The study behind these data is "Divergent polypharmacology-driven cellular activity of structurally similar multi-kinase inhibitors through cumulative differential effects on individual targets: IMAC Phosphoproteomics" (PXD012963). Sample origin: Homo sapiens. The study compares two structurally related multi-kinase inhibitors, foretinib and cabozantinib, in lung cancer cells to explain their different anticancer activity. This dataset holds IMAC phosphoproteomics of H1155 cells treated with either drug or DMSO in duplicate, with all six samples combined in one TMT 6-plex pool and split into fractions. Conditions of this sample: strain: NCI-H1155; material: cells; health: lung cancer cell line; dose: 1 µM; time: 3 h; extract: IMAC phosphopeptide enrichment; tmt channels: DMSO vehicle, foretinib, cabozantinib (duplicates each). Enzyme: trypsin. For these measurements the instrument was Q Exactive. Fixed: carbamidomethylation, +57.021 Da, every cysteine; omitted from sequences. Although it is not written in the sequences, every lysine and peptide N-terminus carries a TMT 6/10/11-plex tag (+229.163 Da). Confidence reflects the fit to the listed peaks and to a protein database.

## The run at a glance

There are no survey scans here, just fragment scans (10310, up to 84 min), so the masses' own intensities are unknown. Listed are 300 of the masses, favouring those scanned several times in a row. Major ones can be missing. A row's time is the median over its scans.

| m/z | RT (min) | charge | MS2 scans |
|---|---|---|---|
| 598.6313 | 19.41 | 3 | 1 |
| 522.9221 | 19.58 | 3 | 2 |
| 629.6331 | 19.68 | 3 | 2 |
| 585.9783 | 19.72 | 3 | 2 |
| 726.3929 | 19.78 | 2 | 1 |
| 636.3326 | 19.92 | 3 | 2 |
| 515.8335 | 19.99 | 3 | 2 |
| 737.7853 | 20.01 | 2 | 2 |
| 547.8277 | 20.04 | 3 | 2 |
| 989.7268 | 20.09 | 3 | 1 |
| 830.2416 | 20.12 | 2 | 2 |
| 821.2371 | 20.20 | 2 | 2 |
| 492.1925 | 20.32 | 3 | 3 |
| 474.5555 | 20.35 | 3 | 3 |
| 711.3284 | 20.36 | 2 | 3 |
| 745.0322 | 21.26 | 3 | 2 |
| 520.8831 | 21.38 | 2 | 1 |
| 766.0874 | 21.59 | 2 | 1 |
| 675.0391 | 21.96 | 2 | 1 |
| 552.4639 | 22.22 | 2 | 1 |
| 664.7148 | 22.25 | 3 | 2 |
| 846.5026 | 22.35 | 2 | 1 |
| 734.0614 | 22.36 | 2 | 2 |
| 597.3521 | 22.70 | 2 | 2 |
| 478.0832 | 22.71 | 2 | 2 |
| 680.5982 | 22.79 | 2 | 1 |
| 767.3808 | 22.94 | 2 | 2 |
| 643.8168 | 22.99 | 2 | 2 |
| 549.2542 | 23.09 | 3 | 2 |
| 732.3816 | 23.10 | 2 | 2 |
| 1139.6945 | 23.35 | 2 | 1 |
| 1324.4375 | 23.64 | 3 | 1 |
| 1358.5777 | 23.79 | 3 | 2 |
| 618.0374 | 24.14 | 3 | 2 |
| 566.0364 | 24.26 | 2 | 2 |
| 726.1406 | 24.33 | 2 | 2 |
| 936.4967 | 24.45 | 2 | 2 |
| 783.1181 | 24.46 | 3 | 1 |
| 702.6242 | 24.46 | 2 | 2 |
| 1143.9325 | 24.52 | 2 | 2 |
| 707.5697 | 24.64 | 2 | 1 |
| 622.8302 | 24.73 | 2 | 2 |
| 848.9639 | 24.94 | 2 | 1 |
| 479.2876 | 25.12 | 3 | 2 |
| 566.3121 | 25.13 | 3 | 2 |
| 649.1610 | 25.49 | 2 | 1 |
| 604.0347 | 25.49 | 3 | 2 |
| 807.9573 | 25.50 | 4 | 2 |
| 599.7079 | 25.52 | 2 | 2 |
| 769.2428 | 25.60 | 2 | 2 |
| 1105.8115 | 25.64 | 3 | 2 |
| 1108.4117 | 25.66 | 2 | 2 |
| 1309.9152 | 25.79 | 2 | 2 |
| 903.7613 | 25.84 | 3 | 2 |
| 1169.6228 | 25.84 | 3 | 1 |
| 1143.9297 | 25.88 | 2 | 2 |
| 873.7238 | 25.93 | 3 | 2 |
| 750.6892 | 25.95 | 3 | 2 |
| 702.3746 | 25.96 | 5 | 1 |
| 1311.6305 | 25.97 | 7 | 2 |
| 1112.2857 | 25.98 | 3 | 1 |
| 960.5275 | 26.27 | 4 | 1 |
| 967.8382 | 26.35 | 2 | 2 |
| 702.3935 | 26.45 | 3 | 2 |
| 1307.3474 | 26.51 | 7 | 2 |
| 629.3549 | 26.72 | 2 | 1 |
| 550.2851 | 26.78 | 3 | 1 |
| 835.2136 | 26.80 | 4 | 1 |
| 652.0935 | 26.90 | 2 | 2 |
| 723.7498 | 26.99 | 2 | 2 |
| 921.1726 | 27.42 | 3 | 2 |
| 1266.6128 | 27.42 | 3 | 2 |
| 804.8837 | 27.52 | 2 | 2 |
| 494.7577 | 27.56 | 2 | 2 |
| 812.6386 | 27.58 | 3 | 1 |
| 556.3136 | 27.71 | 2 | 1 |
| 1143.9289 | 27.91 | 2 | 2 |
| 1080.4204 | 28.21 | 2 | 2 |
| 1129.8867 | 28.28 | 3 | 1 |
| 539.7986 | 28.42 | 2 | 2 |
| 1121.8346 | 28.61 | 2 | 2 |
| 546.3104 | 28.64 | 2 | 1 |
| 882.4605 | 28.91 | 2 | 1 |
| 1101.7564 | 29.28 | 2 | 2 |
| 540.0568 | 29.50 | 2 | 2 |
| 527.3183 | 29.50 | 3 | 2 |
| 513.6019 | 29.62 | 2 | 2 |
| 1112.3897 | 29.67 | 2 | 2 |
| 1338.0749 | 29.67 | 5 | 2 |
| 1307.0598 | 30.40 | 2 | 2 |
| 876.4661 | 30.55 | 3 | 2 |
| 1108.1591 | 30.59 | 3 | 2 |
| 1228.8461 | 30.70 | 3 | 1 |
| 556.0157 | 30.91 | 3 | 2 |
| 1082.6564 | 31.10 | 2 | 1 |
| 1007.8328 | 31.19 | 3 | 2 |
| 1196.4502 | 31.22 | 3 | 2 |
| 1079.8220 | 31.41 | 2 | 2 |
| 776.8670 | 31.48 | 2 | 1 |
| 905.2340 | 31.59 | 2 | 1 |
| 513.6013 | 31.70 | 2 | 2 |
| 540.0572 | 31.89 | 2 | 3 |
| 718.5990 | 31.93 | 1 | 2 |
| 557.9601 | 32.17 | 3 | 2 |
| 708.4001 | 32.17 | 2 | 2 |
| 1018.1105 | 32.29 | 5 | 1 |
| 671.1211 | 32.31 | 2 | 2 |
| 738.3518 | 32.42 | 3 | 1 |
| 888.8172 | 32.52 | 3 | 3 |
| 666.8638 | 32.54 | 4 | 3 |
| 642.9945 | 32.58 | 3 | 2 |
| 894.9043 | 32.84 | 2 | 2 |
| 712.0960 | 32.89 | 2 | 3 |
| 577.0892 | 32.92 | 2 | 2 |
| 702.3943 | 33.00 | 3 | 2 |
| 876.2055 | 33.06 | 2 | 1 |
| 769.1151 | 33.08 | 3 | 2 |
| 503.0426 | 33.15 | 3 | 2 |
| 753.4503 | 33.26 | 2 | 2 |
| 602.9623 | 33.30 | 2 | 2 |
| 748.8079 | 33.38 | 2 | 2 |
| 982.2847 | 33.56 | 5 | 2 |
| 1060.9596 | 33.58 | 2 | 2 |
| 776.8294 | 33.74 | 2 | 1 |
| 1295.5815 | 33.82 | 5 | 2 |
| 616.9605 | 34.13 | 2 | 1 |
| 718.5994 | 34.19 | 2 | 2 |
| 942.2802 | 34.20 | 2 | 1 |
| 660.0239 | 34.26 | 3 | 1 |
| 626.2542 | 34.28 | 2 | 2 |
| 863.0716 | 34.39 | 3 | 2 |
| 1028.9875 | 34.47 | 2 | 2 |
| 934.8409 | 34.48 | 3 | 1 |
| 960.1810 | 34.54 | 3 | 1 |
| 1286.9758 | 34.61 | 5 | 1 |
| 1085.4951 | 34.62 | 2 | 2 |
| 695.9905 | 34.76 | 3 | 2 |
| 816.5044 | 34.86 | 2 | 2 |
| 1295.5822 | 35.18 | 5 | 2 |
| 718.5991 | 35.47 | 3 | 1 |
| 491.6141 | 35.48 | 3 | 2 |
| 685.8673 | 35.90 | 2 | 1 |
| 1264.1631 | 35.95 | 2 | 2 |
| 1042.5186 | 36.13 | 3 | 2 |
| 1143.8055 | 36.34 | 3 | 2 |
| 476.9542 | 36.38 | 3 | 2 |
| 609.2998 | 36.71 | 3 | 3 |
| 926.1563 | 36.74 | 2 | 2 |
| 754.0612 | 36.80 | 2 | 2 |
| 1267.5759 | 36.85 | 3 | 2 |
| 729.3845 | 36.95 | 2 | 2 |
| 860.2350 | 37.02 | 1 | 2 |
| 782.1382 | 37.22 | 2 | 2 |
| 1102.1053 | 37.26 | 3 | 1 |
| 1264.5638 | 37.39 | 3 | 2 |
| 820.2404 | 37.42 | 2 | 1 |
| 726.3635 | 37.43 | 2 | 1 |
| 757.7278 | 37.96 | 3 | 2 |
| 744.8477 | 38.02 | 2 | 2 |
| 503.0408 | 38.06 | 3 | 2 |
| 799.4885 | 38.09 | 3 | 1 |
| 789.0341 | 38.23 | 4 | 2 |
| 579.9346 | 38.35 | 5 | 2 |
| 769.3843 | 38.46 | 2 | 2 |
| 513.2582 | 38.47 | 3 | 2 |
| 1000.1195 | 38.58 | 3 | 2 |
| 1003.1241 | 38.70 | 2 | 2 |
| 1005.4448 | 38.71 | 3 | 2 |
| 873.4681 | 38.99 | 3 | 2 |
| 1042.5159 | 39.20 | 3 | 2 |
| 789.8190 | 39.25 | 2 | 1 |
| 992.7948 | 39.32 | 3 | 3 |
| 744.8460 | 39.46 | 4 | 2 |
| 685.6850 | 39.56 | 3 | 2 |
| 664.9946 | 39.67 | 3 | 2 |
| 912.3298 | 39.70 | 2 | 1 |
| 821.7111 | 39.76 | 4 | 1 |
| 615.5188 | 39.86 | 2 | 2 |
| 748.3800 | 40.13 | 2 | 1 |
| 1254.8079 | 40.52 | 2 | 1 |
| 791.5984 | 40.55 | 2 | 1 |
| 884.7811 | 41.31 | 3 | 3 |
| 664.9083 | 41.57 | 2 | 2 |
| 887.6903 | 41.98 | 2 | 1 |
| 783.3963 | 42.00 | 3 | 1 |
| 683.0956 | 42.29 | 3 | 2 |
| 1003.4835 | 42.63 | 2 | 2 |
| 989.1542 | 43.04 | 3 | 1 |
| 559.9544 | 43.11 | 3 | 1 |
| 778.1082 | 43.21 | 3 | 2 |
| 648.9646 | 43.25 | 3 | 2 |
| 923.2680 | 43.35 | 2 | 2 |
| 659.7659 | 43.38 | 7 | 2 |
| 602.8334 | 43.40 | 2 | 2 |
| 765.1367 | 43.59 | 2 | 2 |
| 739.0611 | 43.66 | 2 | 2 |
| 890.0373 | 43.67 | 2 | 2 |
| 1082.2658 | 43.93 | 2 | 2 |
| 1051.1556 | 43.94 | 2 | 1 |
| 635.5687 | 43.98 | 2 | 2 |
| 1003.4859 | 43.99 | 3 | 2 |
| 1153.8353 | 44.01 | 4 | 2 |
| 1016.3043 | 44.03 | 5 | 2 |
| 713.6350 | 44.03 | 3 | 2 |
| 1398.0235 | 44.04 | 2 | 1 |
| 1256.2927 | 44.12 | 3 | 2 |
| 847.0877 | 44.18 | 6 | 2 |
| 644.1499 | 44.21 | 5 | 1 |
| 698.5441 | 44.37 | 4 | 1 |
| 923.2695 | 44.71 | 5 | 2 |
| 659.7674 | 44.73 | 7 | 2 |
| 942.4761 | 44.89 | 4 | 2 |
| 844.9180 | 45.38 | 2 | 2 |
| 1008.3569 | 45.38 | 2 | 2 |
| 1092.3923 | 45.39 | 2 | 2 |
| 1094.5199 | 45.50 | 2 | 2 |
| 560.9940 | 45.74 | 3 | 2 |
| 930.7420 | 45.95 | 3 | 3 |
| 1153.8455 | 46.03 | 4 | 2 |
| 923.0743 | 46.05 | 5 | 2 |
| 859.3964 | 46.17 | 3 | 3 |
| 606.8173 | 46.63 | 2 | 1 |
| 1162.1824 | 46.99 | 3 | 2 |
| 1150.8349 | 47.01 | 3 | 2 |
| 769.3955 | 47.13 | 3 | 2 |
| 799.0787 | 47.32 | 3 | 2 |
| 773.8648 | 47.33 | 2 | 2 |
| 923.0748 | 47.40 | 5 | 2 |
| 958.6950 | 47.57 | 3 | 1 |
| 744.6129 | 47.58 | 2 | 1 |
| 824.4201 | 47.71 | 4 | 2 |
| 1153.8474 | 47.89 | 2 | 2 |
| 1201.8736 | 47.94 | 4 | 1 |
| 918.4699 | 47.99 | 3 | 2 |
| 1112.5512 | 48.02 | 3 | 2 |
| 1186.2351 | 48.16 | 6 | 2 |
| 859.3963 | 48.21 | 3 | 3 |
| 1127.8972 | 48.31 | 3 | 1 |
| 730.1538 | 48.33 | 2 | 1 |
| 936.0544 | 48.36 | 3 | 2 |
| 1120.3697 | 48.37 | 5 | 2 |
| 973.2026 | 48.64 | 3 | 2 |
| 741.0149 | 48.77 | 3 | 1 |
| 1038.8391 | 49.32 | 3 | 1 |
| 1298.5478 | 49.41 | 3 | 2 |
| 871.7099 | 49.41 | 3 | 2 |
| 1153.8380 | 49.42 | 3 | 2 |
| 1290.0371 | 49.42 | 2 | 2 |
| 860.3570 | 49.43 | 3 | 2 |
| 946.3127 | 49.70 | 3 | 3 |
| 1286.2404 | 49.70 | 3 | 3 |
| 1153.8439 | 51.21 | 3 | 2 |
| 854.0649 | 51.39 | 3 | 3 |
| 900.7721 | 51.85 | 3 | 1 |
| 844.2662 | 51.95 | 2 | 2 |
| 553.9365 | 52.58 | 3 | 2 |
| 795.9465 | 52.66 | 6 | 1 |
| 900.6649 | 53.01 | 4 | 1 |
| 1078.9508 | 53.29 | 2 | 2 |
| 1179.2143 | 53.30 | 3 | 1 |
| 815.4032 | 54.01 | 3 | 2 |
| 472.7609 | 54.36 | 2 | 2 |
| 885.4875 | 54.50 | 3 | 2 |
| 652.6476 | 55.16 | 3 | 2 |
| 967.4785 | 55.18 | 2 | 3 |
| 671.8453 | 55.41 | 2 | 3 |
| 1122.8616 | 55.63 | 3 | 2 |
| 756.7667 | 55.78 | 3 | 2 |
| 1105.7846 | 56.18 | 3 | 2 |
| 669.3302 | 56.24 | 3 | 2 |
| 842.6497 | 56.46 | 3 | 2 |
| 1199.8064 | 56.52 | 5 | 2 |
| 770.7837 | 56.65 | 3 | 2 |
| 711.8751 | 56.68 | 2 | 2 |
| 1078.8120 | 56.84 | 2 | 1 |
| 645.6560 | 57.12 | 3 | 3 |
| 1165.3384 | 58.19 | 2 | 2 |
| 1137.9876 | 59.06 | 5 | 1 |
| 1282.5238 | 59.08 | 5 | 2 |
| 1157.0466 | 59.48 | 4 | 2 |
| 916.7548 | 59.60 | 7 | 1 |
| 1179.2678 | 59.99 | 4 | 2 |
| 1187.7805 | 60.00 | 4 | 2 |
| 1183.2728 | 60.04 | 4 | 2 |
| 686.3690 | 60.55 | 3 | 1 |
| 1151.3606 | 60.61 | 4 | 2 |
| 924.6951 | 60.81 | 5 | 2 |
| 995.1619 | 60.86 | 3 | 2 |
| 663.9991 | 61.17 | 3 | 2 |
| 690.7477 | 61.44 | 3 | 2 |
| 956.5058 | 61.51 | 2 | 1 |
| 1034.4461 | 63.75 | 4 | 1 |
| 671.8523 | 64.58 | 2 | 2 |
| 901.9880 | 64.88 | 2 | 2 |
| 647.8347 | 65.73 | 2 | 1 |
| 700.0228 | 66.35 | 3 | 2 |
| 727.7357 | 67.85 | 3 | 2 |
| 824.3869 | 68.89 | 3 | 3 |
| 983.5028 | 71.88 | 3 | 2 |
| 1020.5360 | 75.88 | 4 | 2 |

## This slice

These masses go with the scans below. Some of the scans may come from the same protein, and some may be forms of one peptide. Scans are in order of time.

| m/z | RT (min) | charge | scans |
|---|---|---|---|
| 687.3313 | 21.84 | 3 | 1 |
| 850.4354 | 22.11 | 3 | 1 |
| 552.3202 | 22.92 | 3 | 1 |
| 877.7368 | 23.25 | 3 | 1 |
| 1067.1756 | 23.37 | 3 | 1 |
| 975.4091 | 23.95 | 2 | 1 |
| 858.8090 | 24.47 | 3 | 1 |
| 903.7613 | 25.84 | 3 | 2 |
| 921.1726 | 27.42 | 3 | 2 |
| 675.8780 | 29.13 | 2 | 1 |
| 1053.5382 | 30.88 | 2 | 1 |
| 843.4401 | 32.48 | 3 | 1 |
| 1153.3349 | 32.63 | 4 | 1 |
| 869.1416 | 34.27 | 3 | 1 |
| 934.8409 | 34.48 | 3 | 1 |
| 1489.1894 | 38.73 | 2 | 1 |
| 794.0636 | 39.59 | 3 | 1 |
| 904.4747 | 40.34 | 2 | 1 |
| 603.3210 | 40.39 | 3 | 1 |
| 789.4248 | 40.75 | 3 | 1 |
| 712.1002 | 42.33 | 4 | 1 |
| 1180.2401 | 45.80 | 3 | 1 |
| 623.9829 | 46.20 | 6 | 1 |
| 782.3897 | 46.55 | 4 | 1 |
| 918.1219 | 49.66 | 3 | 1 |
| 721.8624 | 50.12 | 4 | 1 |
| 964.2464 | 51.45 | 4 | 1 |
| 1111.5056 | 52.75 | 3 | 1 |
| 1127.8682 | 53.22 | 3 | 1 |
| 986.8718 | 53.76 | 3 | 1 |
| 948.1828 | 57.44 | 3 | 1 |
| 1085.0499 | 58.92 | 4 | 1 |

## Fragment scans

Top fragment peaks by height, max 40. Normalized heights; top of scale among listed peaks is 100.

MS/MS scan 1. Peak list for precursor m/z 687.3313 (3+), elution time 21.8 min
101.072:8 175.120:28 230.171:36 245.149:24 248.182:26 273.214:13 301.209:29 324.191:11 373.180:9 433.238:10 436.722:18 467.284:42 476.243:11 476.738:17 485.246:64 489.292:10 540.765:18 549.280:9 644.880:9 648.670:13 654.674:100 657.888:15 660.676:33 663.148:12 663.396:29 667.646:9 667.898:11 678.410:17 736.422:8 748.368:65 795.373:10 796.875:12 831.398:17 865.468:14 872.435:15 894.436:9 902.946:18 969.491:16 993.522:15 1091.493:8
Peaks accounted for:
* 175.12 = y1
* 489.29 = y4
* 245.15 = y4 2+
* 872.44 = y9
* 436.72 = y9 2+
* 969.49 = y10
* 485.25 = y10 2+
* 549.28 = y11 2+
* 748.37 = y15 2+
* 301.21 = b1
* 1091.49 = b8
* 476.24 = y10-H2O 2+
* 476.74 = y10-NH3 2+
* 540.77 = y11-NH3 2+
* 831.40 = y17-H3PO4 2+
* 467.28 = b3-H3PO4
* 736.42 = b6-H3PO4
* 865.47 = b7-H3PO4
* 993.52 = b8-H3PO4
* 273.21 = a1
* 654.67 = precursor-H3PO4 3+
* 101.07 = Q immonium
* 230.17 = whole tag
Proposed sequence: APS(+79.97)PTAEQPPGGGDSARR, 90%

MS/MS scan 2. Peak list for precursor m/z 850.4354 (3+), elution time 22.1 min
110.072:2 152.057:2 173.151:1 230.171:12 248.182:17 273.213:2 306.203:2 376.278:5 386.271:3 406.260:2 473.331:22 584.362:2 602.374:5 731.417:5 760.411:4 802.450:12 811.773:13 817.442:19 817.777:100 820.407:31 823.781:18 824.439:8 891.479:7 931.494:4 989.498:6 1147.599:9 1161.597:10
Peaks accounted for:
* 376.28 = y1
* 473.33 = y2
* 602.37 = y3
* 731.42 = y4
* 802.45 = y5
* 931.49 = y6
* 820.41 = y12 2+
* 386.27 = b1
* 584.36 = y3-H2O
* 306.20 = b3-H3PO4 2+
* 891.48 = b5-H2O
* 406.26 = b5-H3PO4 2+
* 760.41 = b11-H3PO4 2+
* 817.44 = precursor-H3PO4 3+
* 230.17 = whole tag
* 817.78 = precursor-H3PO4 3+ 13C
Proposed sequence: RRS(+79.97)VTPPEEQQEAEEPK picked at isotope +1, 90%; or RRSVT(+79.97)PPEEQQEAEEPK picked at isotope +1, 5%
Localization is not certain.

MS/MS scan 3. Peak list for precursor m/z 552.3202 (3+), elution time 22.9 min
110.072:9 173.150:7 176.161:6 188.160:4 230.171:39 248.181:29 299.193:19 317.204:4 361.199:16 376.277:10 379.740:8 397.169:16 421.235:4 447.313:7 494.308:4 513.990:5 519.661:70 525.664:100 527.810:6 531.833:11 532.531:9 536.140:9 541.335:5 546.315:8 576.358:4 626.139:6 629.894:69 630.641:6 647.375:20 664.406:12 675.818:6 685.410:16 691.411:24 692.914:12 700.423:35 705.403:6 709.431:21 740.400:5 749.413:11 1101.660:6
Peaks accounted for:
* 376.28 = y1
* 447.31 = y2
* 576.36 = y3
* 705.40 = y4
* 531.83 = y5 2+
* 629.89 = y7 2+
* 397.17 = b1
* 519.66 = precursor-H3PO4 3+
* 546.32 = precursor-H2O 3+
* 230.17 = whole tag
Proposed sequence: S(+79.97)PVKEEAK, 99%

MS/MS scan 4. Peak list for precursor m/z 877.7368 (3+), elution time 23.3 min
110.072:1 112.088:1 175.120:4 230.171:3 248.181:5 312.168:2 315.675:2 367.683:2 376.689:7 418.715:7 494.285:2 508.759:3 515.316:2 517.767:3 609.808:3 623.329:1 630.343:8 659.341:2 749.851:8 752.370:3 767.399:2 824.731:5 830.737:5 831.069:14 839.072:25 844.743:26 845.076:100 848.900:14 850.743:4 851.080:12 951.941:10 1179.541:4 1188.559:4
Peaks accounted for:
* 175.12 = y1
* 494.29 = y3
* 623.33 = y4
* 312.17 = y4 2+
* 752.37 = y5
* 376.69 = y5 2+
* 749.85 = y12 2+
* 848.90 = y14 2+
* 515.32 = b2
* 630.34 = b3
* 315.68 = b3 2+
* 767.40 = b4
* 367.68 = y5-H2O 2+
* 951.94 = y16-H3PO4 2+
* 418.72 = b5-H3PO4 2+
* 517.77 = b7-H3PO4 2+
* 609.81 = b9-H3PO4 2+
* 659.34 = b10-H3PO4 2+
* 844.74 = precursor-H3PO4 3+
* 110.07 = H immonium
* 112.09 = R-NH3 immonium
* 230.17 = whole tag
* 845.08 = precursor-H3PO4 3+ 13C
Proposed sequence: ERDHS(+79.97)PTPSVFNSDEERYR picked at isotope +1, 99%

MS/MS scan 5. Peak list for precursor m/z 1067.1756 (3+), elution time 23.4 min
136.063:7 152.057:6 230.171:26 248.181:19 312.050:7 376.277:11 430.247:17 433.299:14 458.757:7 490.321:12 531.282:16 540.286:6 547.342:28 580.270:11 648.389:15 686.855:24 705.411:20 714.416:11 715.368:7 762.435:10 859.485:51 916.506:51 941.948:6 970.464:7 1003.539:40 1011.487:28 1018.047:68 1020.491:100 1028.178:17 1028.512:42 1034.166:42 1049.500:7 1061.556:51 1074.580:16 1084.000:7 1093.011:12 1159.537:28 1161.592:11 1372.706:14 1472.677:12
Peaks accounted for:
* 376.28 = y1
* 433.30 = y2
* 490.32 = y3
* 547.34 = y4
* 648.39 = y5
* 705.41 = y6
* 762.44 = y7
* 859.49 = y8
* 430.25 = y8 2+
* 916.51 = y9
* 458.76 = y9 2+
* 1003.54 = y10
* 1074.58 = y11
* 1372.71 = y15
* 686.86 = y15 2+
* 715.37 = y16 2+
* 1020.49 = y26 2+
* 1159.54 = b8
* 580.27 = b8 2+
* 1011.49 = y26-H2O 2+
* 714.42 = b5-H3PO4
* 1061.56 = b8-H3PO4
* 531.28 = b8-H3PO4 2+
* 941.95 = b21-H3PO4 2+
* 970.46 = b22-H3PO4 2+
* 1049.50 = b24-H3PO4 2+
* 1093.01 = b25-H3PO4 2+
* 230.17 = whole tag
Proposed sequence: ARTSS(+79.97)FAEPGGGGGGGGGGPGGSASGPGGTGGGK picked at isotope +1, 45%; or ARTS(+79.97)SFAEPGGGGGGGGGGPGGSASGPGGTGGGK picked at isotope +1, 35%; or ART(+79.97)SSFAEPGGGGGGGGGGPGGSASGPGGTGGGK picked at isotope +1, 15%
Localization is not certain.

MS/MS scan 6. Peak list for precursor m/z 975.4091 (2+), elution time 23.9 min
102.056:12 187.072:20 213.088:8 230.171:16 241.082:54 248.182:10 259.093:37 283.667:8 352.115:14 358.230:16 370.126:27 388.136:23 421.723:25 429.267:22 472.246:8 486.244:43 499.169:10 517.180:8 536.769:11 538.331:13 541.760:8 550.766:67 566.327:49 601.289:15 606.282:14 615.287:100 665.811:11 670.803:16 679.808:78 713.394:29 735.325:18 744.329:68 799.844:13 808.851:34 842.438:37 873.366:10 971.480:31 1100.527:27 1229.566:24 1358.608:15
Peaks accounted for:
* 358.23 = b1
* 429.27 = b2
* 566.33 = b3
* 713.39 = b4
* 842.44 = b5
* 971.48 = b6
* 1100.53 = b7
* 550.77 = b7 2+
* 1229.57 = b8
* 615.29 = b8 2+
* 1358.61 = b9
* 679.81 = b9 2+
* 744.33 = b10 2+
* 808.85 = b11 2+
* 873.37 = b12 2+
* 187.07 = y2-H2O
* 541.76 = b7-H2O 2+
* 606.28 = b8-H2O 2+
* 670.80 = b9-H2O 2+
* 735.33 = b10-H2O 2+
* 799.84 = b11-H2O 2+
* 538.33 = a3
* 241.08 = int EE-H2O
* 259.09 = int EE
* 370.13 = int EEE-H2O
* 388.14 = int EEE
* 517.18 = int EEEE
* 102.06 = E immonium
* 230.17 = whole tag
Proposed sequence: QAHFEEEEEEEEEG, 99%

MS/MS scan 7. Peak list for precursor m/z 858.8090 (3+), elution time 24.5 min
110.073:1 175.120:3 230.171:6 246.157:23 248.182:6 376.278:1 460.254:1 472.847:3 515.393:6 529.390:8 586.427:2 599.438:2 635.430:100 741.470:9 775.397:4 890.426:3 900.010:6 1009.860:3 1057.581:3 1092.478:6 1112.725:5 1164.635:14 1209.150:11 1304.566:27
Peaks accounted for:
* 175.12 = y1
* 246.16 = y2
* 460.25 = y4
* 775.40 = y7
* 890.43 = y8
* 1092.48 = y10
* 1304.57 = y12
* 472.85 = b2 2+
* 529.39 = b3 2+
* 635.43 = b5 2+
* 741.47 = b7 2+
* 900.01 = b10 2+
* 1057.58 = b13 2+
* 1164.64 = b15 2+
* 230.17 = whole tag
Proposed sequence: KKIPDPDSDDVSEVDAR picked at isotope +1, 99%

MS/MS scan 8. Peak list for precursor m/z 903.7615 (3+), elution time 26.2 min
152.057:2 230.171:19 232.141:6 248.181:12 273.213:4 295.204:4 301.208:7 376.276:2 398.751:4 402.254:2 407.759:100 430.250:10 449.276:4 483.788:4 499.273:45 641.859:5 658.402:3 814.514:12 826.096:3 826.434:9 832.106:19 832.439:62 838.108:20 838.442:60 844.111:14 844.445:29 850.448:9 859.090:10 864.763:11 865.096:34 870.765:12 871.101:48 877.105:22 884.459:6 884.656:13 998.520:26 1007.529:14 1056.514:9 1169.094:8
Peaks accounted for:
* 232.14 = y2
* 295.20 = y3 2+
* 814.51 = y5
* 407.76 = y5 2+
* 1056.51 = y17 2+
* 301.21 = b1
* 430.25 = b2
* 449.28 = y6-H3PO4 2+
* 1007.53 = y17-H3PO4 2+
* 499.27 = b3-H3PO4
* 273.21 = a1
* 402.25 = a2
* 870.77 = precursor-H3PO4 3+
* 230.17 = whole tag
* 871.10 = precursor-H3PO4 3+ 13C
Proposed sequence: AES(+79.97)PESSAIESTQST(+79.97)PQKGR picked at isotope +1, 60%; or AES(+79.97)PESSAIESTQS(+79.97)TPQKGR picked at isotope +1, 5%; or AES(+79.97)PESSAIES(+79.97)TQSTPQKGR picked at isotope +1, 5%; or none of these, 30%
Localization is not certain.

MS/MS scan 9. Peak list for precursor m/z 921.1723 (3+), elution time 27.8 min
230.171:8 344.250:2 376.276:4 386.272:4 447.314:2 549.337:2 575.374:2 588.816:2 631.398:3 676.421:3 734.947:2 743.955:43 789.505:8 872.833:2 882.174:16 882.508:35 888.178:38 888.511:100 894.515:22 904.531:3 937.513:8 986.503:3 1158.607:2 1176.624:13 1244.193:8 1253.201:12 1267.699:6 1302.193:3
Peaks accounted for:
* 376.28 = y1
* 447.31 = y2
* 575.37 = y3
* 676.42 = y4
* 789.51 = y5
* 904.53 = y6
* 631.40 = y7 2+
* 743.96 = y9 2+
* 386.27 = b1
* 549.34 = b2
* 986.50 = b13 2+
* 734.95 = y9-H2O 2+
* 1176.62 = b9-H3PO4
* 588.82 = b9-H3PO4 2+
* 937.51 = b13-H3PO4 2+
* 888.18 = precursor-H3PO4 3+
* 230.17 = whole tag
* 888.51 = precursor-H3PO4 3+ 13C
Proposed sequence: RYPSSISSS(+79.97)PQKDLTQAK picked at isotope +1, 75%; or RYPS(+79.97)SISSSPQKDLTQAK picked at isotope +1, 5%; or RYPSS(+79.97)ISSSPQKDLTQAK picked at isotope +1, 5%; or RYPSSIS(+79.97)SSPQKDLTQAK picked at isotope +1, 5%
Localization is not certain.

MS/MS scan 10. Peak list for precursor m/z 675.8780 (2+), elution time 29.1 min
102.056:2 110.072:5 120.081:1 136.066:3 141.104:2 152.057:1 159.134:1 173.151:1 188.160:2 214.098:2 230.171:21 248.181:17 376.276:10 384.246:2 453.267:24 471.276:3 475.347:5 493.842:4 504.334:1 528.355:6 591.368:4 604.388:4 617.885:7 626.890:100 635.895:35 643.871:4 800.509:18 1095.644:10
Peaks accounted for:
* 376.28 = y1
* 475.35 = y2
* 604.39 = y3
* 800.51 = y5
* 384.25 = b2
* 453.27 = b3-H3PO4
* 626.89 = precursor-H3PO4 2+
* 102.06 = E immonium
* 230.17 = whole tag
Proposed sequence: PGS(+79.97)PVEVK, 99%

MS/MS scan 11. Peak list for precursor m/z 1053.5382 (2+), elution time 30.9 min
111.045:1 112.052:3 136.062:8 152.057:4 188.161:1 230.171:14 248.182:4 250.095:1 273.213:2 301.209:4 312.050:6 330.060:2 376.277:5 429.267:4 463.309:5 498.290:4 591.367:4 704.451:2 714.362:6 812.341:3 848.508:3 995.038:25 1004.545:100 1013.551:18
Peaks accounted for:
* 376.28 = y1
* 463.31 = y2
* 591.37 = y3
* 704.45 = y4
* 848.51 = y6
* 301.21 = b1
* 429.27 = b2
* 812.34 = b5
* 498.29 = b3-H3PO4
* 714.36 = b5-H3PO4
* 273.21 = a1
* 230.17 = whole tag
Proposed sequence: AQS(+79.97)TDSLGTSGSLQSK picked at isotope +1, 95%

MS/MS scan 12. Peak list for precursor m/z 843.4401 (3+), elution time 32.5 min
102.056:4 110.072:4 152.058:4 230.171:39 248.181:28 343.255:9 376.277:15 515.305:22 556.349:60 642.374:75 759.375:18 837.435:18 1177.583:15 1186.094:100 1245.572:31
Peaks accounted for:
* 376.28 = y1
* 556.35 = y5 2+
* 642.37 = y7 2+
* 343.26 = b1
* 515.31 = b3
* 759.38 = b5
* 1245.57 = b9
* 837.44 = precursor-H2O 3+
* 102.06 = E immonium
* 230.17 = whole tag
Proposed sequence: LGDEDEEIDGDTNKYK, 90%

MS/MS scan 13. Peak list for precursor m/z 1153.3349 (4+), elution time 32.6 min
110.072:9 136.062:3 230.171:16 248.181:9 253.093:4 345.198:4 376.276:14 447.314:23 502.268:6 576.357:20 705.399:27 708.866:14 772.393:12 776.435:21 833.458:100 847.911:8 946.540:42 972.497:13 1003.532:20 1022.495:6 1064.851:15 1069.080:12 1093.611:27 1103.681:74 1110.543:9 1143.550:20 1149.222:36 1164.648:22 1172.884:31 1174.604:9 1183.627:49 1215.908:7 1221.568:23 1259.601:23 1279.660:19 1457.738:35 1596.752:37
Peaks accounted for:
* 376.28 = y1
* 447.31 = y2
* 576.36 = y3
* 705.40 = y4
* 776.44 = y5
* 833.46 = y6
* 946.54 = y7
* 1093.61 = y8
* 1164.65 = y9
* 1279.66 = y10
* 708.87 = y11 2+
* 847.91 = y13 2+
* 1022.50 = y16 2+
* 345.20 = b1
* 1003.53 = b6
* 502.27 = b6 2+
* 772.39 = b11 2+
* 1069.08 = b14 2+
* 1183.63 = b16 2+
* 1457.74 = b21 2+
* 1064.85 = b23 3+
* 1110.54 = b24 3+
* 1174.60 = b16-H2O 2+
* 253.09 = int DH
* 110.07 = H immonium
* 230.17 = whole tag
Proposed sequence: DRVHHEPQLSDKVHNDAQSFDYDHDAFLGAEEAK picked at isotope +2, 99%

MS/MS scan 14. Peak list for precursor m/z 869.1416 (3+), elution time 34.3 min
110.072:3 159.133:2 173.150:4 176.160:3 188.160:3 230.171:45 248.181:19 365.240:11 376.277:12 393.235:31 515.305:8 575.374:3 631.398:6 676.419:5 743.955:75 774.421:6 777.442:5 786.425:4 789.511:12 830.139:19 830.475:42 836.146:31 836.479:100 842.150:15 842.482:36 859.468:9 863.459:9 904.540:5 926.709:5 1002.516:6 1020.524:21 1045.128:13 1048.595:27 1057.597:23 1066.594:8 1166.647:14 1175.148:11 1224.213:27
Peaks accounted for:
* 376.28 = y1
* 575.37 = y3
* 676.42 = y4
* 789.51 = y5
* 904.54 = y6
* 631.40 = y7 2+
* 743.96 = y9 2+
* 393.24 = b1
* 777.44 = b5
* 1057.60 = y16-H3PO4 2+
* 1020.52 = b8-H3PO4
* 859.47 = b12-H3PO4 2+
* 365.24 = a1
* 836.15 = precursor-H3PO4 3+
* 230.17 = whole tag
* 836.48 = precursor-H3PO4 3+ 13C
Proposed sequence: YPSSISSS(+79.97)PQKDLTQAK picked at isotope +1, 65%; or YPSSIS(+79.97)SSPQKDLTQAK picked at isotope +1, 15%; or YPSSISS(+79.97)SPQKDLTQAK picked at isotope +1, 15%
Localization is not certain.

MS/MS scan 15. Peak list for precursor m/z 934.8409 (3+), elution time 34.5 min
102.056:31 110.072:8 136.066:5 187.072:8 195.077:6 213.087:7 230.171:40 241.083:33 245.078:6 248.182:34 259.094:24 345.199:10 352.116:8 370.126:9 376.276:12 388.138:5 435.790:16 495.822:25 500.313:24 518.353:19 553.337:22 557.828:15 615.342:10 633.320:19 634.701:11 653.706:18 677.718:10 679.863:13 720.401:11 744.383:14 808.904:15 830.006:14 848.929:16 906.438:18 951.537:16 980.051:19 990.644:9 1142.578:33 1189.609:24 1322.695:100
Peaks accounted for:
* 376.28 = y1
* 518.35 = y3
* 990.64 = y5
* 495.82 = y5 2+
* 553.34 = y6 2+
* 345.20 = b1
* 848.93 = b10 2+
* 906.44 = b11 2+
* 1142.58 = b13 2+
* 102.06 = E immonium
* 230.17 = whole tag
Proposed sequence: DCFVTGKWEDDKDAAK picked at isotope +1, 75%; or none of these, 25%

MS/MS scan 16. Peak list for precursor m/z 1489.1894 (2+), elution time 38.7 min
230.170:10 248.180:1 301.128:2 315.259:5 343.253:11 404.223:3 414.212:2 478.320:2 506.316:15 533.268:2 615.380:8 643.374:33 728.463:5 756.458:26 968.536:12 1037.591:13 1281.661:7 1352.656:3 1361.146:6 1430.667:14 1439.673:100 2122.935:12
Peaks accounted for:
* 404.22 = y3
* 533.27 = y4
* 1037.59 = y6
* 1281.66 = y8
* 343.25 = b1
* 506.32 = b2
* 643.37 = b3
* 756.46 = b4
* 968.54 = b6
* 1352.66 = b10-H3PO4
* 315.26 = a1
* 478.32 = a2
* 615.38 = a3
* 728.46 = a4
* 301.13 = int YH
* 414.21 = int YHL
* 230.17 = whole tag
Proposed sequence: IYHLPDAES(+79.97)DEDEDFKEQTR picked at isotope +2, 99%

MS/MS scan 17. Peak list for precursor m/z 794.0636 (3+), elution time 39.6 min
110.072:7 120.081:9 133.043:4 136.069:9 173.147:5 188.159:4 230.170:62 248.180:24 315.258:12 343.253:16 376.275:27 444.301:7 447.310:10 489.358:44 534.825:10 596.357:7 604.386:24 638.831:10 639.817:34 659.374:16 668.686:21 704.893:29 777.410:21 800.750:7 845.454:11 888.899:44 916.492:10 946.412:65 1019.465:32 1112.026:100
Peaks accounted for:
* 376.28 = y1
* 489.36 = y2
* 604.39 = y3
* 639.82 = y9 2+
* 1019.47 = y16 2+
* 343.25 = b1
* 659.37 = b4
* 845.45 = b5
* 916.49 = b6
* 888.90 = b14 2+
* 946.41 = b15 2+
* 315.26 = a1
* 133.04 = C(cam) immonium
* 230.17 = whole tag
Proposed sequence: IGCVWAADRDCAGDDLK, 99%

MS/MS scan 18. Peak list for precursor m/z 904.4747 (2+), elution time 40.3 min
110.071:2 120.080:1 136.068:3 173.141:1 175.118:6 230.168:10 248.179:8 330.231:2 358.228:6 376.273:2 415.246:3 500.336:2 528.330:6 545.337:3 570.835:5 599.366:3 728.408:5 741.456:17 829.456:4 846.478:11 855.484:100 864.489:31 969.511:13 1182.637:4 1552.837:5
Peaks accounted for:
* 175.12 = y1
* 545.34 = y5
* 741.46 = y7
* 358.23 = b1
* 415.25 = b2
* 528.33 = b3
* 599.37 = b4
* 728.41 = b5
* 829.46 = b6
* 1182.64 = y12-H3PO4
* 969.51 = b8-H3PO4
* 330.23 = a1
* 500.34 = a3
* 855.48 = precursor-H3PO4 2+
* 230.17 = whole tag
Proposed sequence: QGLAETAS(+79.97)PVAVSLR, 99%

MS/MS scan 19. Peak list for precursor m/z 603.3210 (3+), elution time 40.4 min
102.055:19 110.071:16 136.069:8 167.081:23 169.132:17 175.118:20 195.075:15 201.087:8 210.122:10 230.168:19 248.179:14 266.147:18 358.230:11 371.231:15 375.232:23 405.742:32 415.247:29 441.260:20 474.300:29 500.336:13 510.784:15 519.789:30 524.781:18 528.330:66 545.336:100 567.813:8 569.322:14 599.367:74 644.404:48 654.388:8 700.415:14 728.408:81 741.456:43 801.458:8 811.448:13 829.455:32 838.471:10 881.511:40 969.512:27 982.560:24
Same neutral mass as scan 18, in a different charge state and at about the same time. The peaks in common include scan 18's b2, b3, b4, b5, b6, y1, y5 and y7.
Peaks accounted for:
* 175.12 = y1
* 375.23 = y3
* 474.30 = y4
* 545.34 = y5
* 644.40 = y6
* 741.46 = y7
* 371.23 = y7 2+
* 358.23 = b1
* 415.25 = b2
* 528.33 = b3
* 599.37 = b4
* 728.41 = b5
* 829.46 = b6
* 405.74 = y8-H3PO4 2+
* 881.51 = y9-H3PO4
* 441.26 = y9-H3PO4 2+
* 982.56 = y10-H3PO4
* 811.45 = b6-H2O
* 969.51 = b8-H3PO4
* 500.34 = a3
* 700.42 = a5
* 801.46 = a6
* 201.09 = int AE
* 102.06 = E immonium
* 230.17 = whole tag
Proposed sequence: QGLAETAS(+79.97)PVAVSLR, 99%

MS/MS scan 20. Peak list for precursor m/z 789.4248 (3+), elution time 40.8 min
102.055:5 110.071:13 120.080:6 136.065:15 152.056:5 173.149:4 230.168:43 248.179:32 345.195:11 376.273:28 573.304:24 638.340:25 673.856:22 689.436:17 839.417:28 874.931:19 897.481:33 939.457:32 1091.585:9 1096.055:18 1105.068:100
Peaks accounted for:
* 376.27 = y1
* 689.44 = y4
* 1091.59 = y8
* 897.48 = y12 2+
* 345.20 = b1
* 573.30 = b3
* 638.34 = b7 2+
* 673.86 = b8 2+
* 839.42 = b11 2+
* 874.93 = b12 2+
* 939.46 = b13 2+
* 102.06 = E immonium
* 230.17 = whole tag
Proposed sequence: DIDSEKEAAMEAEIK, 99%

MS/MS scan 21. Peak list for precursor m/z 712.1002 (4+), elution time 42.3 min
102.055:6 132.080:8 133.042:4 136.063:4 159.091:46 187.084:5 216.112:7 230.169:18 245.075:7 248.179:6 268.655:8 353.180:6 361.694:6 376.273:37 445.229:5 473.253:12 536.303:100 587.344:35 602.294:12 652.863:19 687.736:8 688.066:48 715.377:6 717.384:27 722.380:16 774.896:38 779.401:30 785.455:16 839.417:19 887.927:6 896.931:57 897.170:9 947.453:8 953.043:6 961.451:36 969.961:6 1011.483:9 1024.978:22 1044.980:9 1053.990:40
Peaks accounted for:
* 376.27 = y1
* 536.30 = y2
* 268.66 = y2 2+
* 473.25 = b3
* 602.29 = b4
* 715.38 = b5
* 587.34 = b7 2+
* 652.86 = b8 2+
* 717.38 = b9 2+
* 774.90 = b10 2+
* 839.42 = b11 2+
* 896.93 = b12 2+
* 961.45 = b13 2+
* 1053.99 = b15 2+
* 887.93 = b12-H2O 2+
* 1044.98 = b15-H2O 2+
* 245.08 = int DE
* 102.06 = E immonium
* 133.04 = C(cam) immonium
* 159.09 = W immonium
* 230.17 = whole tag
Proposed sequence: AGDELTKMEDEDEQGW(+15.99)CK picked at isotope +1, 65%; or AGDELTKM(+15.99)EDEDEQGWCK picked at isotope +1, 30%
Localization is not certain.

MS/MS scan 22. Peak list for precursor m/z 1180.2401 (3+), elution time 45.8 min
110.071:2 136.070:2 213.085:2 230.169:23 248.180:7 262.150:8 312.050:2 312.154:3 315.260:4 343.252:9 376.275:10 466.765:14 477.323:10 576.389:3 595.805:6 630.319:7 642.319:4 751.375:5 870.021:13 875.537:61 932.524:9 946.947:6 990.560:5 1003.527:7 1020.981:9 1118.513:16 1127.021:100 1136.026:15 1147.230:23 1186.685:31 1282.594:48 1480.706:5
Peaks accounted for:
* 376.28 = y1
* 477.32 = y2
* 576.39 = y3
* 875.54 = y6
* 990.56 = y7
* 1186.69 = y9
* 932.52 = b5
* 466.77 = b5 2+
* 595.81 = b7 2+
* 630.32 = b8-H3PO4 2+
* 751.38 = b10-H3PO4 2+
* 1020.98 = b15-H3PO4 2+
* 1127.02 = b17-H3PO4 2+
* 1282.59 = b20-H3PO4 2+
* 213.09 = int PD
* 312.15 = int DPV
* 230.17 = whole tag
Proposed sequence: RRQFDEES(+79.97)LESFSSMPDPVDPTTVTK picked at isotope +2, 85%; or none of these, 15%

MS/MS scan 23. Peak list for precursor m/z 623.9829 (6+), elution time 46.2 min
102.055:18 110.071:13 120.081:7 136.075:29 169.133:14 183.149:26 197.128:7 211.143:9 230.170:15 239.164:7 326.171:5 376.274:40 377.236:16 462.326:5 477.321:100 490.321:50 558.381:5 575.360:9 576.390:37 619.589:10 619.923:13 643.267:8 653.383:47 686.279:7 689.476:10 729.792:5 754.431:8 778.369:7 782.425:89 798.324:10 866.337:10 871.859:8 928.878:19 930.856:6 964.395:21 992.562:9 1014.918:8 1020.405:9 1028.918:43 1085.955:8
Peaks accounted for:
* 376.27 = y1
* 477.32 = y2
* 239.16 = y2 2+
* 576.39 = y3
* 689.48 = y4
* 778.37 = y17 3+
* 377.24 = b1
* 490.32 = b2
* 653.38 = b3
* 782.43 = b4
* 992.56 = b6
* 558.38 = y3-H2O
* 462.33 = a2
* 754.43 = a4
* 169.13 = int PV-CO
* 183.15 = int PL-CO
* 197.13 = int PV
* 211.14 = int PL
* 326.17 = int PVE
* 102.06 = E immonium
* 110.07 = H immonium
* 120.08 = F immonium
* 136.08 = Y immonium
* 230.17 = whole tag
Proposed sequence: FLYEPLPVESHLDHCMHDHFNAEIVTK picked at isotope +2, 70%; or FLYEPLPVESHLDHCMHDHFN(+0.98)AEIVTK picked at isotope +1, 15%
Deamidation and a 13C precursor both add about 1 Da.

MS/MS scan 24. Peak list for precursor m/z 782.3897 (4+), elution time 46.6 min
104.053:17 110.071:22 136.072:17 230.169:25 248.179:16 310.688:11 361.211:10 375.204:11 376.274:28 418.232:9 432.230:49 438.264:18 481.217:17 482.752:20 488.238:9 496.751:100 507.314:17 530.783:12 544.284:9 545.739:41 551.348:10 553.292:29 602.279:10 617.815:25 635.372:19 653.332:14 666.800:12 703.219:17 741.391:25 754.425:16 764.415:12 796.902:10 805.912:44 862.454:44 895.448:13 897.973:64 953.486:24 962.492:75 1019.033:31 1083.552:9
Peaks accounted for:
* 376.27 = y1
* 507.31 = y2
* 635.37 = y3
* 764.42 = y4
* 895.45 = y5
* 741.39 = y8 2+
* 805.91 = y9 2+
* 862.45 = y10 2+
* 897.97 = y11 2+
* 962.49 = y12 2+
* 1019.03 = y13 2+
* 1083.55 = y14 2+
* 438.26 = b2
* 551.35 = b3
* 481.22 = b6 2+
* 545.74 = b7 2+
* 602.28 = b8 2+
* 666.80 = b9 2+
* 796.90 = y9-H2O 2+
* 953.49 = y12-H2O 2+
* 310.69 = b4-H3PO4 2+
* 375.20 = b5-H3PO4 2+
* 432.23 = b6-H3PO4 2+
* 496.75 = b7-H3PO4 2+
* 553.29 = b8-H3PO4 2+
* 617.82 = b9-H3PO4 2+
* 653.33 = b10-H3PO4 2+
* 104.05 = M immonium
* 110.07 = H immonium
* 230.17 = whole tag
Proposed sequence: AHLS(+79.97)ENELEALEKNDMEQMK, 99%

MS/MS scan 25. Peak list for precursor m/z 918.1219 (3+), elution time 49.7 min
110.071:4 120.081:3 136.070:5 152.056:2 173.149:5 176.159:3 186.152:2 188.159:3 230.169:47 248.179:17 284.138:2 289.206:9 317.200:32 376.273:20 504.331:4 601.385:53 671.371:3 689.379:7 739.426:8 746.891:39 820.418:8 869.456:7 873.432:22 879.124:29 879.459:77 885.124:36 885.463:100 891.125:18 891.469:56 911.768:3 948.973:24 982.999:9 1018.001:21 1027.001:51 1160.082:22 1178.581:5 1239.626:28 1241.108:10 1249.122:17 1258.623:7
Peaks accounted for:
* 376.27 = y1
* 504.33 = y2
* 601.39 = y3
* 317.20 = b1
* 671.37 = b4
* 873.43 = b6
* 689.38 = b8 2+
* 746.89 = b9 2+
* 820.42 = b10 2+
* 948.97 = b12 2+
* 1027.00 = b14-H3PO4 2+
* 289.21 = a1
* 885.12 = precursor-H3PO4 3+
* 120.08 = F immonium
* 230.17 = whole tag
* 885.46 = precursor-H3PO4 3+ 13C
Proposed sequence: SPWASDFKDFQESS(+79.97)PQK picked at isotope +1, 85%; or SPWASDFKDFQES(+79.97)SPQK picked at isotope +1, 10%
Localization is not certain.

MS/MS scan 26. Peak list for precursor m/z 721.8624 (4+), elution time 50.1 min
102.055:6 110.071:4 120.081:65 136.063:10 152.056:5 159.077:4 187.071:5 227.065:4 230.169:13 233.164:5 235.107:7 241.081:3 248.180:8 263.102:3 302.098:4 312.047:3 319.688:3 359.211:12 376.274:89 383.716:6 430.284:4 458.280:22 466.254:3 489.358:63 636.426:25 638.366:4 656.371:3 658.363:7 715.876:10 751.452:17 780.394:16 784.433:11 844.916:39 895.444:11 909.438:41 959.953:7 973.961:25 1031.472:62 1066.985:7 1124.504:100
Peaks accounted for:
* 376.27 = y1
* 489.36 = y2
* 636.43 = y3
* 751.45 = y4
* 359.21 = b1
* 458.28 = b2
* 784.43 = b5
* 658.36 = b9 2+
* 715.88 = b10 2+
* 780.39 = b11 2+
* 844.92 = b12 2+
* 909.44 = b13 2+
* 973.96 = b14 2+
* 1031.47 = b15 2+
* 1066.99 = b16 2+
* 1124.50 = b17 2+
* 638.37 = b4-H2O
* 430.28 = a2
* 159.08 = int DA-CO
* 187.07 = int DA
* 235.11 = int DF-CO
* 263.10 = int DF
* 302.10 = int DAD
* 102.06 = E immonium
* 120.08 = F immonium
* 230.17 = whole tag
Proposed sequence: EVPTQFLDRDEEEEDADFLK picked at isotope +1, 99%

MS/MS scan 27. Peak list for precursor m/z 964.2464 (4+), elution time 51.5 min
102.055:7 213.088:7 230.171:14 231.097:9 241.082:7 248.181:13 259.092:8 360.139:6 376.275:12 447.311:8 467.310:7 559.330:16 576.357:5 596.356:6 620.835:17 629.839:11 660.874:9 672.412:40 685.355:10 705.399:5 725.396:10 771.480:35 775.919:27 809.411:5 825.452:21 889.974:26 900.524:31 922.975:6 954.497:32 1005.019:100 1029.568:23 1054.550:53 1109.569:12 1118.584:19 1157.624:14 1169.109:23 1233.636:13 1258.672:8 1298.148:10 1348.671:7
Peaks accounted for:
* 376.28 = y1
* 447.31 = y2
* 576.36 = y3
* 467.31 = y4 2+
* 596.36 = y6 2+
* 660.87 = y7 2+
* 725.40 = y8 2+
* 775.92 = y9 2+
* 825.45 = y10 2+
* 889.97 = y11 2+
* 954.50 = y12 2+
* 1005.02 = y13 2+
* 1054.55 = y14 2+
* 1118.58 = y15 2+
* 1169.11 = y16 2+
* 1233.64 = y17 2+
* 1298.15 = y18 2+
* 1348.67 = y19 2+
* 559.33 = b3
* 672.41 = b4
* 771.48 = b5
* 900.52 = b6
* 1029.57 = b7
* 1157.62 = b8
* 1258.67 = b9
* 1109.57 = y15-H2O 2+
* 213.09 = int TE-H2O
* 231.10 = int TE
* 241.08 = int EE-H2O
* 259.09 = int EE
* 360.14 = int TEE
* 102.06 = E immonium
* 230.17 = whole tag
Proposed sequence: ETVIVEEQTEETQVTEEVTEEEEKEAK picked at isotope +1, 99%

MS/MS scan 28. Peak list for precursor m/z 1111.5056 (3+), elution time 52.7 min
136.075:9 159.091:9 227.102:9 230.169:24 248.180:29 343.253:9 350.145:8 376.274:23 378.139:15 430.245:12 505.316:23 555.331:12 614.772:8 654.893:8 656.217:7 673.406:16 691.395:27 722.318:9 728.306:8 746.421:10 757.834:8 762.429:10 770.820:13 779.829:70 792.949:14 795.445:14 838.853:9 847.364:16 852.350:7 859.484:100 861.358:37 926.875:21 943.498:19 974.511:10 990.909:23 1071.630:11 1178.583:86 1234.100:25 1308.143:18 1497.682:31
Peaks accounted for:
* 376.27 = y1
* 505.32 = y2
* 691.40 = y3
* 762.43 = y4
* 859.48 = y5
* 430.25 = y5 2+
* 974.51 = y6
* 792.95 = y11 2+
* 943.50 = y13 2+
* 1178.58 = y17 2+
* 1234.10 = y18-NH3 2+
* 227.10 = int PE
* 136.08 = Y immonium
* 159.09 = W immonium
* 230.17 = whole tag
Proposed sequence: NDY(+79.97)M(+15.99)QPEEDWDRDLLLDPAWEK, 90%

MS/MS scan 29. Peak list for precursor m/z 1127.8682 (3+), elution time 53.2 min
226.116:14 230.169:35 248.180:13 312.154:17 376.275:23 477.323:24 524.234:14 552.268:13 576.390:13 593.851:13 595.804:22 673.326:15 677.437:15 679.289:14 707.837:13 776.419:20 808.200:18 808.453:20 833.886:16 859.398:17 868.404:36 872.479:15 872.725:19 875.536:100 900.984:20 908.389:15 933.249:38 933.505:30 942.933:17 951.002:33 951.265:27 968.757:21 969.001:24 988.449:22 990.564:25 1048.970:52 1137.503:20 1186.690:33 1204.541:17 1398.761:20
Peaks accounted for:
* 376.28 = y1
* 477.32 = y2
* 576.39 = y3
* 677.44 = y4
* 875.54 = y6
* 990.56 = y7
* 1186.69 = y9
* 593.85 = y9 2+
* 1398.76 = y11
* 776.42 = b4
* 552.27 = b7-H3PO4 2+
* 673.33 = b9-H3PO4 2+
* 942.93 = b14-H3PO4 2+
* 1048.97 = b16-H3PO4 2+
* 1204.54 = b19-H3PO4 2+
* 312.15 = int DPV
* 524.23 = int PDPVD
* 230.17 = whole tag
Proposed sequence: RQFDEES(+79.97)LESFSSMPDPVDPTTVTK picked at isotope +1, 95%

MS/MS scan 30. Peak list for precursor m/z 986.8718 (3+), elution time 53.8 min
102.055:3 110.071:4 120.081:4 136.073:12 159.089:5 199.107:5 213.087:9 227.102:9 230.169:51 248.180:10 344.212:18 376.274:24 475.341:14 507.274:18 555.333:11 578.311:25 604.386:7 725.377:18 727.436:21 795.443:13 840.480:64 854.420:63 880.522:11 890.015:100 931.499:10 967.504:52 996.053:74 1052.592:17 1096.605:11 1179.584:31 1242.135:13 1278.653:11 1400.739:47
Peaks accounted for:
* 376.27 = y1
* 475.34 = y2
* 604.39 = y3
* 880.52 = y5
* 1096.61 = y7
* 727.44 = y8 2+
* 840.48 = y10 2+
* 890.02 = y11 2+
* 996.05 = y13 2+
* 1052.59 = y14 2+
* 344.21 = b1
* 507.27 = b2
* 578.31 = b3
* 725.38 = b4
* 854.42 = b5
* 967.50 = b6
* 1179.58 = b8
* 1278.65 = b9
* 931.50 = b12 2+
* 1242.14 = b17 2+
* 199.11 = int PE-CO
* 213.09 = int PD
* 227.10 = int PE
* 102.06 = E immonium
* 120.08 = F immonium
* 136.07 = Y immonium
* 230.17 = whole tag
Proposed sequence: NYAFEIPDVPEKSEYLEVK picked at isotope +1, 99%

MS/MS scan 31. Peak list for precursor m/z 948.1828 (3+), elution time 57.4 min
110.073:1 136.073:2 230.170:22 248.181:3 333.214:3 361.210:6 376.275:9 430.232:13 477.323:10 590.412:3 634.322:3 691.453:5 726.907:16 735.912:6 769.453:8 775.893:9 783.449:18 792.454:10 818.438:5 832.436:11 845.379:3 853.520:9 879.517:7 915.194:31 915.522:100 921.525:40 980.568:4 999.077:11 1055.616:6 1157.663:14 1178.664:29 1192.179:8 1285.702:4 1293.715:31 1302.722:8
Peaks accounted for:
* 376.28 = y1
* 477.32 = y2
* 590.41 = y3
* 691.45 = y4
* 879.52 = y6
* 980.57 = y7
* 1178.66 = y9
* 853.52 = y12 2+
* 999.08 = y14 2+
* 1055.62 = y15 2+
* 1157.66 = y17 2+
* 361.21 = b1
* 845.38 = b5
* 775.89 = b9 2+
* 832.44 = b10 2+
* 1192.18 = y18-H3PO4 2+
* 430.23 = b2-H3PO4
* 634.32 = b4-H3PO4
* 726.91 = b9-H3PO4 2+
* 783.45 = b10-H3PO4 2+
* 333.21 = a1
* 915.19 = precursor-H3PO4 3+
* 136.07 = Y immonium
* 230.17 = whole tag
* 915.52 = precursor-H3PO4 3+ 13C
Proposed sequence: MS(+79.97)GFIYQGKLPTTGMTITK picked at isotope +1, 99%

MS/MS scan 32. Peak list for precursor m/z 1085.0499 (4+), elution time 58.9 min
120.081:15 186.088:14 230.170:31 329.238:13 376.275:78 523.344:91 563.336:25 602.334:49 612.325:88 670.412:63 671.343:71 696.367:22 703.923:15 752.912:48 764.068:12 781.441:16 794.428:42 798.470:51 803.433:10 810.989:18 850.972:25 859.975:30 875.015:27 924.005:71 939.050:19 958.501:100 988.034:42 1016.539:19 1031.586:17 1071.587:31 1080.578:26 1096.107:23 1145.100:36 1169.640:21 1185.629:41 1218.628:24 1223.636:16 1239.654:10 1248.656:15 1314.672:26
Peaks accounted for:
* 376.28 = y1
* 523.34 = y2
* 670.41 = y3
* 798.47 = y4
* 958.50 = y5
* 1071.59 = y6
* 1185.63 = y7
* 1314.67 = y8
* 329.24 = b1
* 602.33 = b4
* 1223.64 = b7
* 612.33 = b7 2+
* 696.37 = b9 2+
* 752.91 = b10 2+
* 803.43 = b11 2+
* 859.98 = b12 2+
* 924.01 = b13 2+
* 988.03 = b14 2+
* 1016.54 = b15 2+
* 1080.58 = b16 2+
* 1145.10 = b17 2+
* 1218.63 = b18 2+
* 781.44 = y4-NH3
* 563.34 = b7-H3PO4 2+
* 703.92 = b10-H3PO4 2+
* 794.43 = b11-H2O 2+
* 810.99 = b12-H3PO4 2+
* 850.97 = b12-H2O 2+
* 875.02 = b13-H3PO4 2+
* 939.05 = b14-H3PO4 2+
* 1031.59 = b16-H3PO4 2+
* 1096.11 = b17-H3PO4 2+
* 1169.64 = b18-H3PO4 2+
* 186.09 = int QG
* 120.08 = F immonium
* 230.17 = whole tag
Proposed sequence: VASDS(+79.97)PKPALTLQQGQEFSAGGQNAENLCQFFK picked at isotope +2, 80%; or VASDS(+79.97)PKPALTLQQGQEFSAGGQN(+0.98)AENLCQFFK picked at isotope +1, 15%
Deamidation and a 13C precursor both add about 1 Da.

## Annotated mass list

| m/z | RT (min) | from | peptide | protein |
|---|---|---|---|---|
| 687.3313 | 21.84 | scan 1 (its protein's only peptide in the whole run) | APS(+79.97)PTAEQPPGGGDSARR | NAB2 (rests on one peptide) |
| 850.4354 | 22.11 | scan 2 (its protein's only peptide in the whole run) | RRS(+79.97)VTPPEEQQEAEEPK picked at isotope +1 (site uncertain) | CDC25B (rests on one peptide) |
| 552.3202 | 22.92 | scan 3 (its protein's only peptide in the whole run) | S(+79.97)PVKEEAK | NEFH (rests on one peptide) |
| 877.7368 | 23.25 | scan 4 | ERDHS(+79.97)PTPSVFNSDEERYR picked at isotope +1 | FIP1L1 |
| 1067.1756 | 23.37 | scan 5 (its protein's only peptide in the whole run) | ARTSS(+79.97)FAEPGGGGGGGGGGPGGSASGPGGTGGGK picked at isotope +1 (site uncertain) | GSK3A (rests on one peptide) |
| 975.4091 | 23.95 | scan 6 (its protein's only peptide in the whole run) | QAHFEEEEEEEEEG | NADK (rests on one peptide) |
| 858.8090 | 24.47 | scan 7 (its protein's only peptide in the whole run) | KKIPDPDSDDVSEVDAR picked at isotope +1 | SMARCA4 (rests on one peptide) |
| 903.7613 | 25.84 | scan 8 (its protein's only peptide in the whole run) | AES(+79.97)PESSAIESTQST(+79.97)PQKGR picked at isotope +1 (uncertain) | PDS5B, if the peptide is right (rests on one peptide) |
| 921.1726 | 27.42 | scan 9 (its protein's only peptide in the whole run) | RYPSSISSS(+79.97)PQKDLTQAK picked at isotope +1 (site uncertain) | UBAP2L (rests on one peptide) |
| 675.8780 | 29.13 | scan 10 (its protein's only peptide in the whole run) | PGS(+79.97)PVEVK | CBFA2T2 (rests on one peptide) |
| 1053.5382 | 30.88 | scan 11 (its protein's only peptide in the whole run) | AQS(+79.97)TDSLGTSGSLQSK picked at isotope +1 | RABEP1 (rests on one peptide) |
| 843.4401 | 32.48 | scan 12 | LGDEDEEIDGDTNKYK | POLA1 |
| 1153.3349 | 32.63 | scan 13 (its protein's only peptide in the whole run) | DRVHHEPQLSDKVHNDAQSFDYDHDAFLGAEEAK picked at isotope +2 | CALU (rests on one peptide) |
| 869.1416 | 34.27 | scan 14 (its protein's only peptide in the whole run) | YPSSISSS(+79.97)PQKDLTQAK picked at isotope +1 (site uncertain) | UBAP2L (rests on one peptide) |
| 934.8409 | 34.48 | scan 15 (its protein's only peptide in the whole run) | DCFVTGKWEDDKDAAK picked at isotope +1 (uncertain) | BMS1, if the peptide is right (rests on one peptide) |
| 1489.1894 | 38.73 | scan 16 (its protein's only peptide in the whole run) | IYHLPDAES(+79.97)DEDEDFKEQTR picked at isotope +2 | SEPTIN2 (rests on one peptide) |
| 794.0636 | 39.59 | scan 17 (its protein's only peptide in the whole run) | IGCVWAADRDCAGDDLK | CHAF1A (rests on one peptide) |
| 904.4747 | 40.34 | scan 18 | QGLAETAS(+79.97)PVAVSLR | PCM1 |
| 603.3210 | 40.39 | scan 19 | QGLAETAS(+79.97)PVAVSLR | PCM1 |
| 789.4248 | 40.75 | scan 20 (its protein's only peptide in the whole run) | DIDSEKEAAMEAEIK | TCERG1 (rests on one peptide) |
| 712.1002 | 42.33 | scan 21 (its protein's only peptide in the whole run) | AGDELTKMEDEDEQGW(+15.99)CK picked at isotope +1 (site uncertain) | PACSIN2 (rests on one peptide) |
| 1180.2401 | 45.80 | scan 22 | RRQFDEES(+79.97)LESFSSMPDPVDPTTVTK picked at isotope +2 | PCM1 |
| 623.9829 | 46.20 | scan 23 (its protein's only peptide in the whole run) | FLYEPLPVESHLDHCMHDHFNAEIVTK picked at isotope +2 (uncertain) | SNRNP200 (rests on one peptide) |
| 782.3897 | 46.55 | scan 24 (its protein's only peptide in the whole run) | AHLS(+79.97)ENELEALEKNDMEQMK | RBM10 (rests on one peptide) |
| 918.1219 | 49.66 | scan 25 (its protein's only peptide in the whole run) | SPWASDFKDFQESS(+79.97)PQK picked at isotope +1 (site uncertain) | MAP1A (rests on one peptide) |
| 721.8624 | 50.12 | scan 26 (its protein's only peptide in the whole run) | EVPTQFLDRDEEEEDADFLK picked at isotope +1 | DDX10 (rests on one peptide) |
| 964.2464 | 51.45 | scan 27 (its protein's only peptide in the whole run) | ETVIVEEQTEETQVTEEVTEEEEKEAK picked at isotope +1 | NEFH (rests on one peptide) |
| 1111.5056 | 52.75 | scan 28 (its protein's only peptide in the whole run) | NDY(+79.97)M(+15.99)QPEEDWDRDLLLDPAWEK | ACTN1 (rests on one peptide) |
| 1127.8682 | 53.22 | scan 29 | RQFDEES(+79.97)LESFSSMPDPVDPTTVTK picked at isotope +1 | PCM1 |
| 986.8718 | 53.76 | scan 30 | NYAFEIPDVPEKSEYLEVK picked at isotope +1 | POLA1 |
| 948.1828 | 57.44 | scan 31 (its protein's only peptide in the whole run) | MS(+79.97)GFIYQGKLPTTGMTITK picked at isotope +1 | ARHGEF7 (rests on one peptide) |
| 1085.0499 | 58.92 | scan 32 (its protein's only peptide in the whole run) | VASDS(+79.97)PKPALTLQQGQEFSAGGQNAENLCQFFK picked at isotope +2 (uncertain) | CDCA2 (rests on one peptide) |

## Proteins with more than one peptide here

- Scans 3 and 27: 2 peptides of Neurofilament heavy polypeptide (NEFH, P12036). These scans cover residues 453-479 and 518-525 of its 1020 residues.
- Scans 9 and 14: 2 peptides of Ubiquitin-associated protein 2-like (UBAP2L, Q14157). These scans cover residues 601-618 of its 1087 residues.
- Scans 12 and 30: 2 peptides of DNA polymerase alpha catalytic subunit (POLA1, P09884). These scans cover residues 438-456 and 816-831 of its 1462 residues.
- Scans 18, 19, 22 and 29: 3 peptides of Pericentriolar material 1 protein (PCM1, Q15154). These scans cover residues 854-868 and 1250-1275 of its 2024 residues.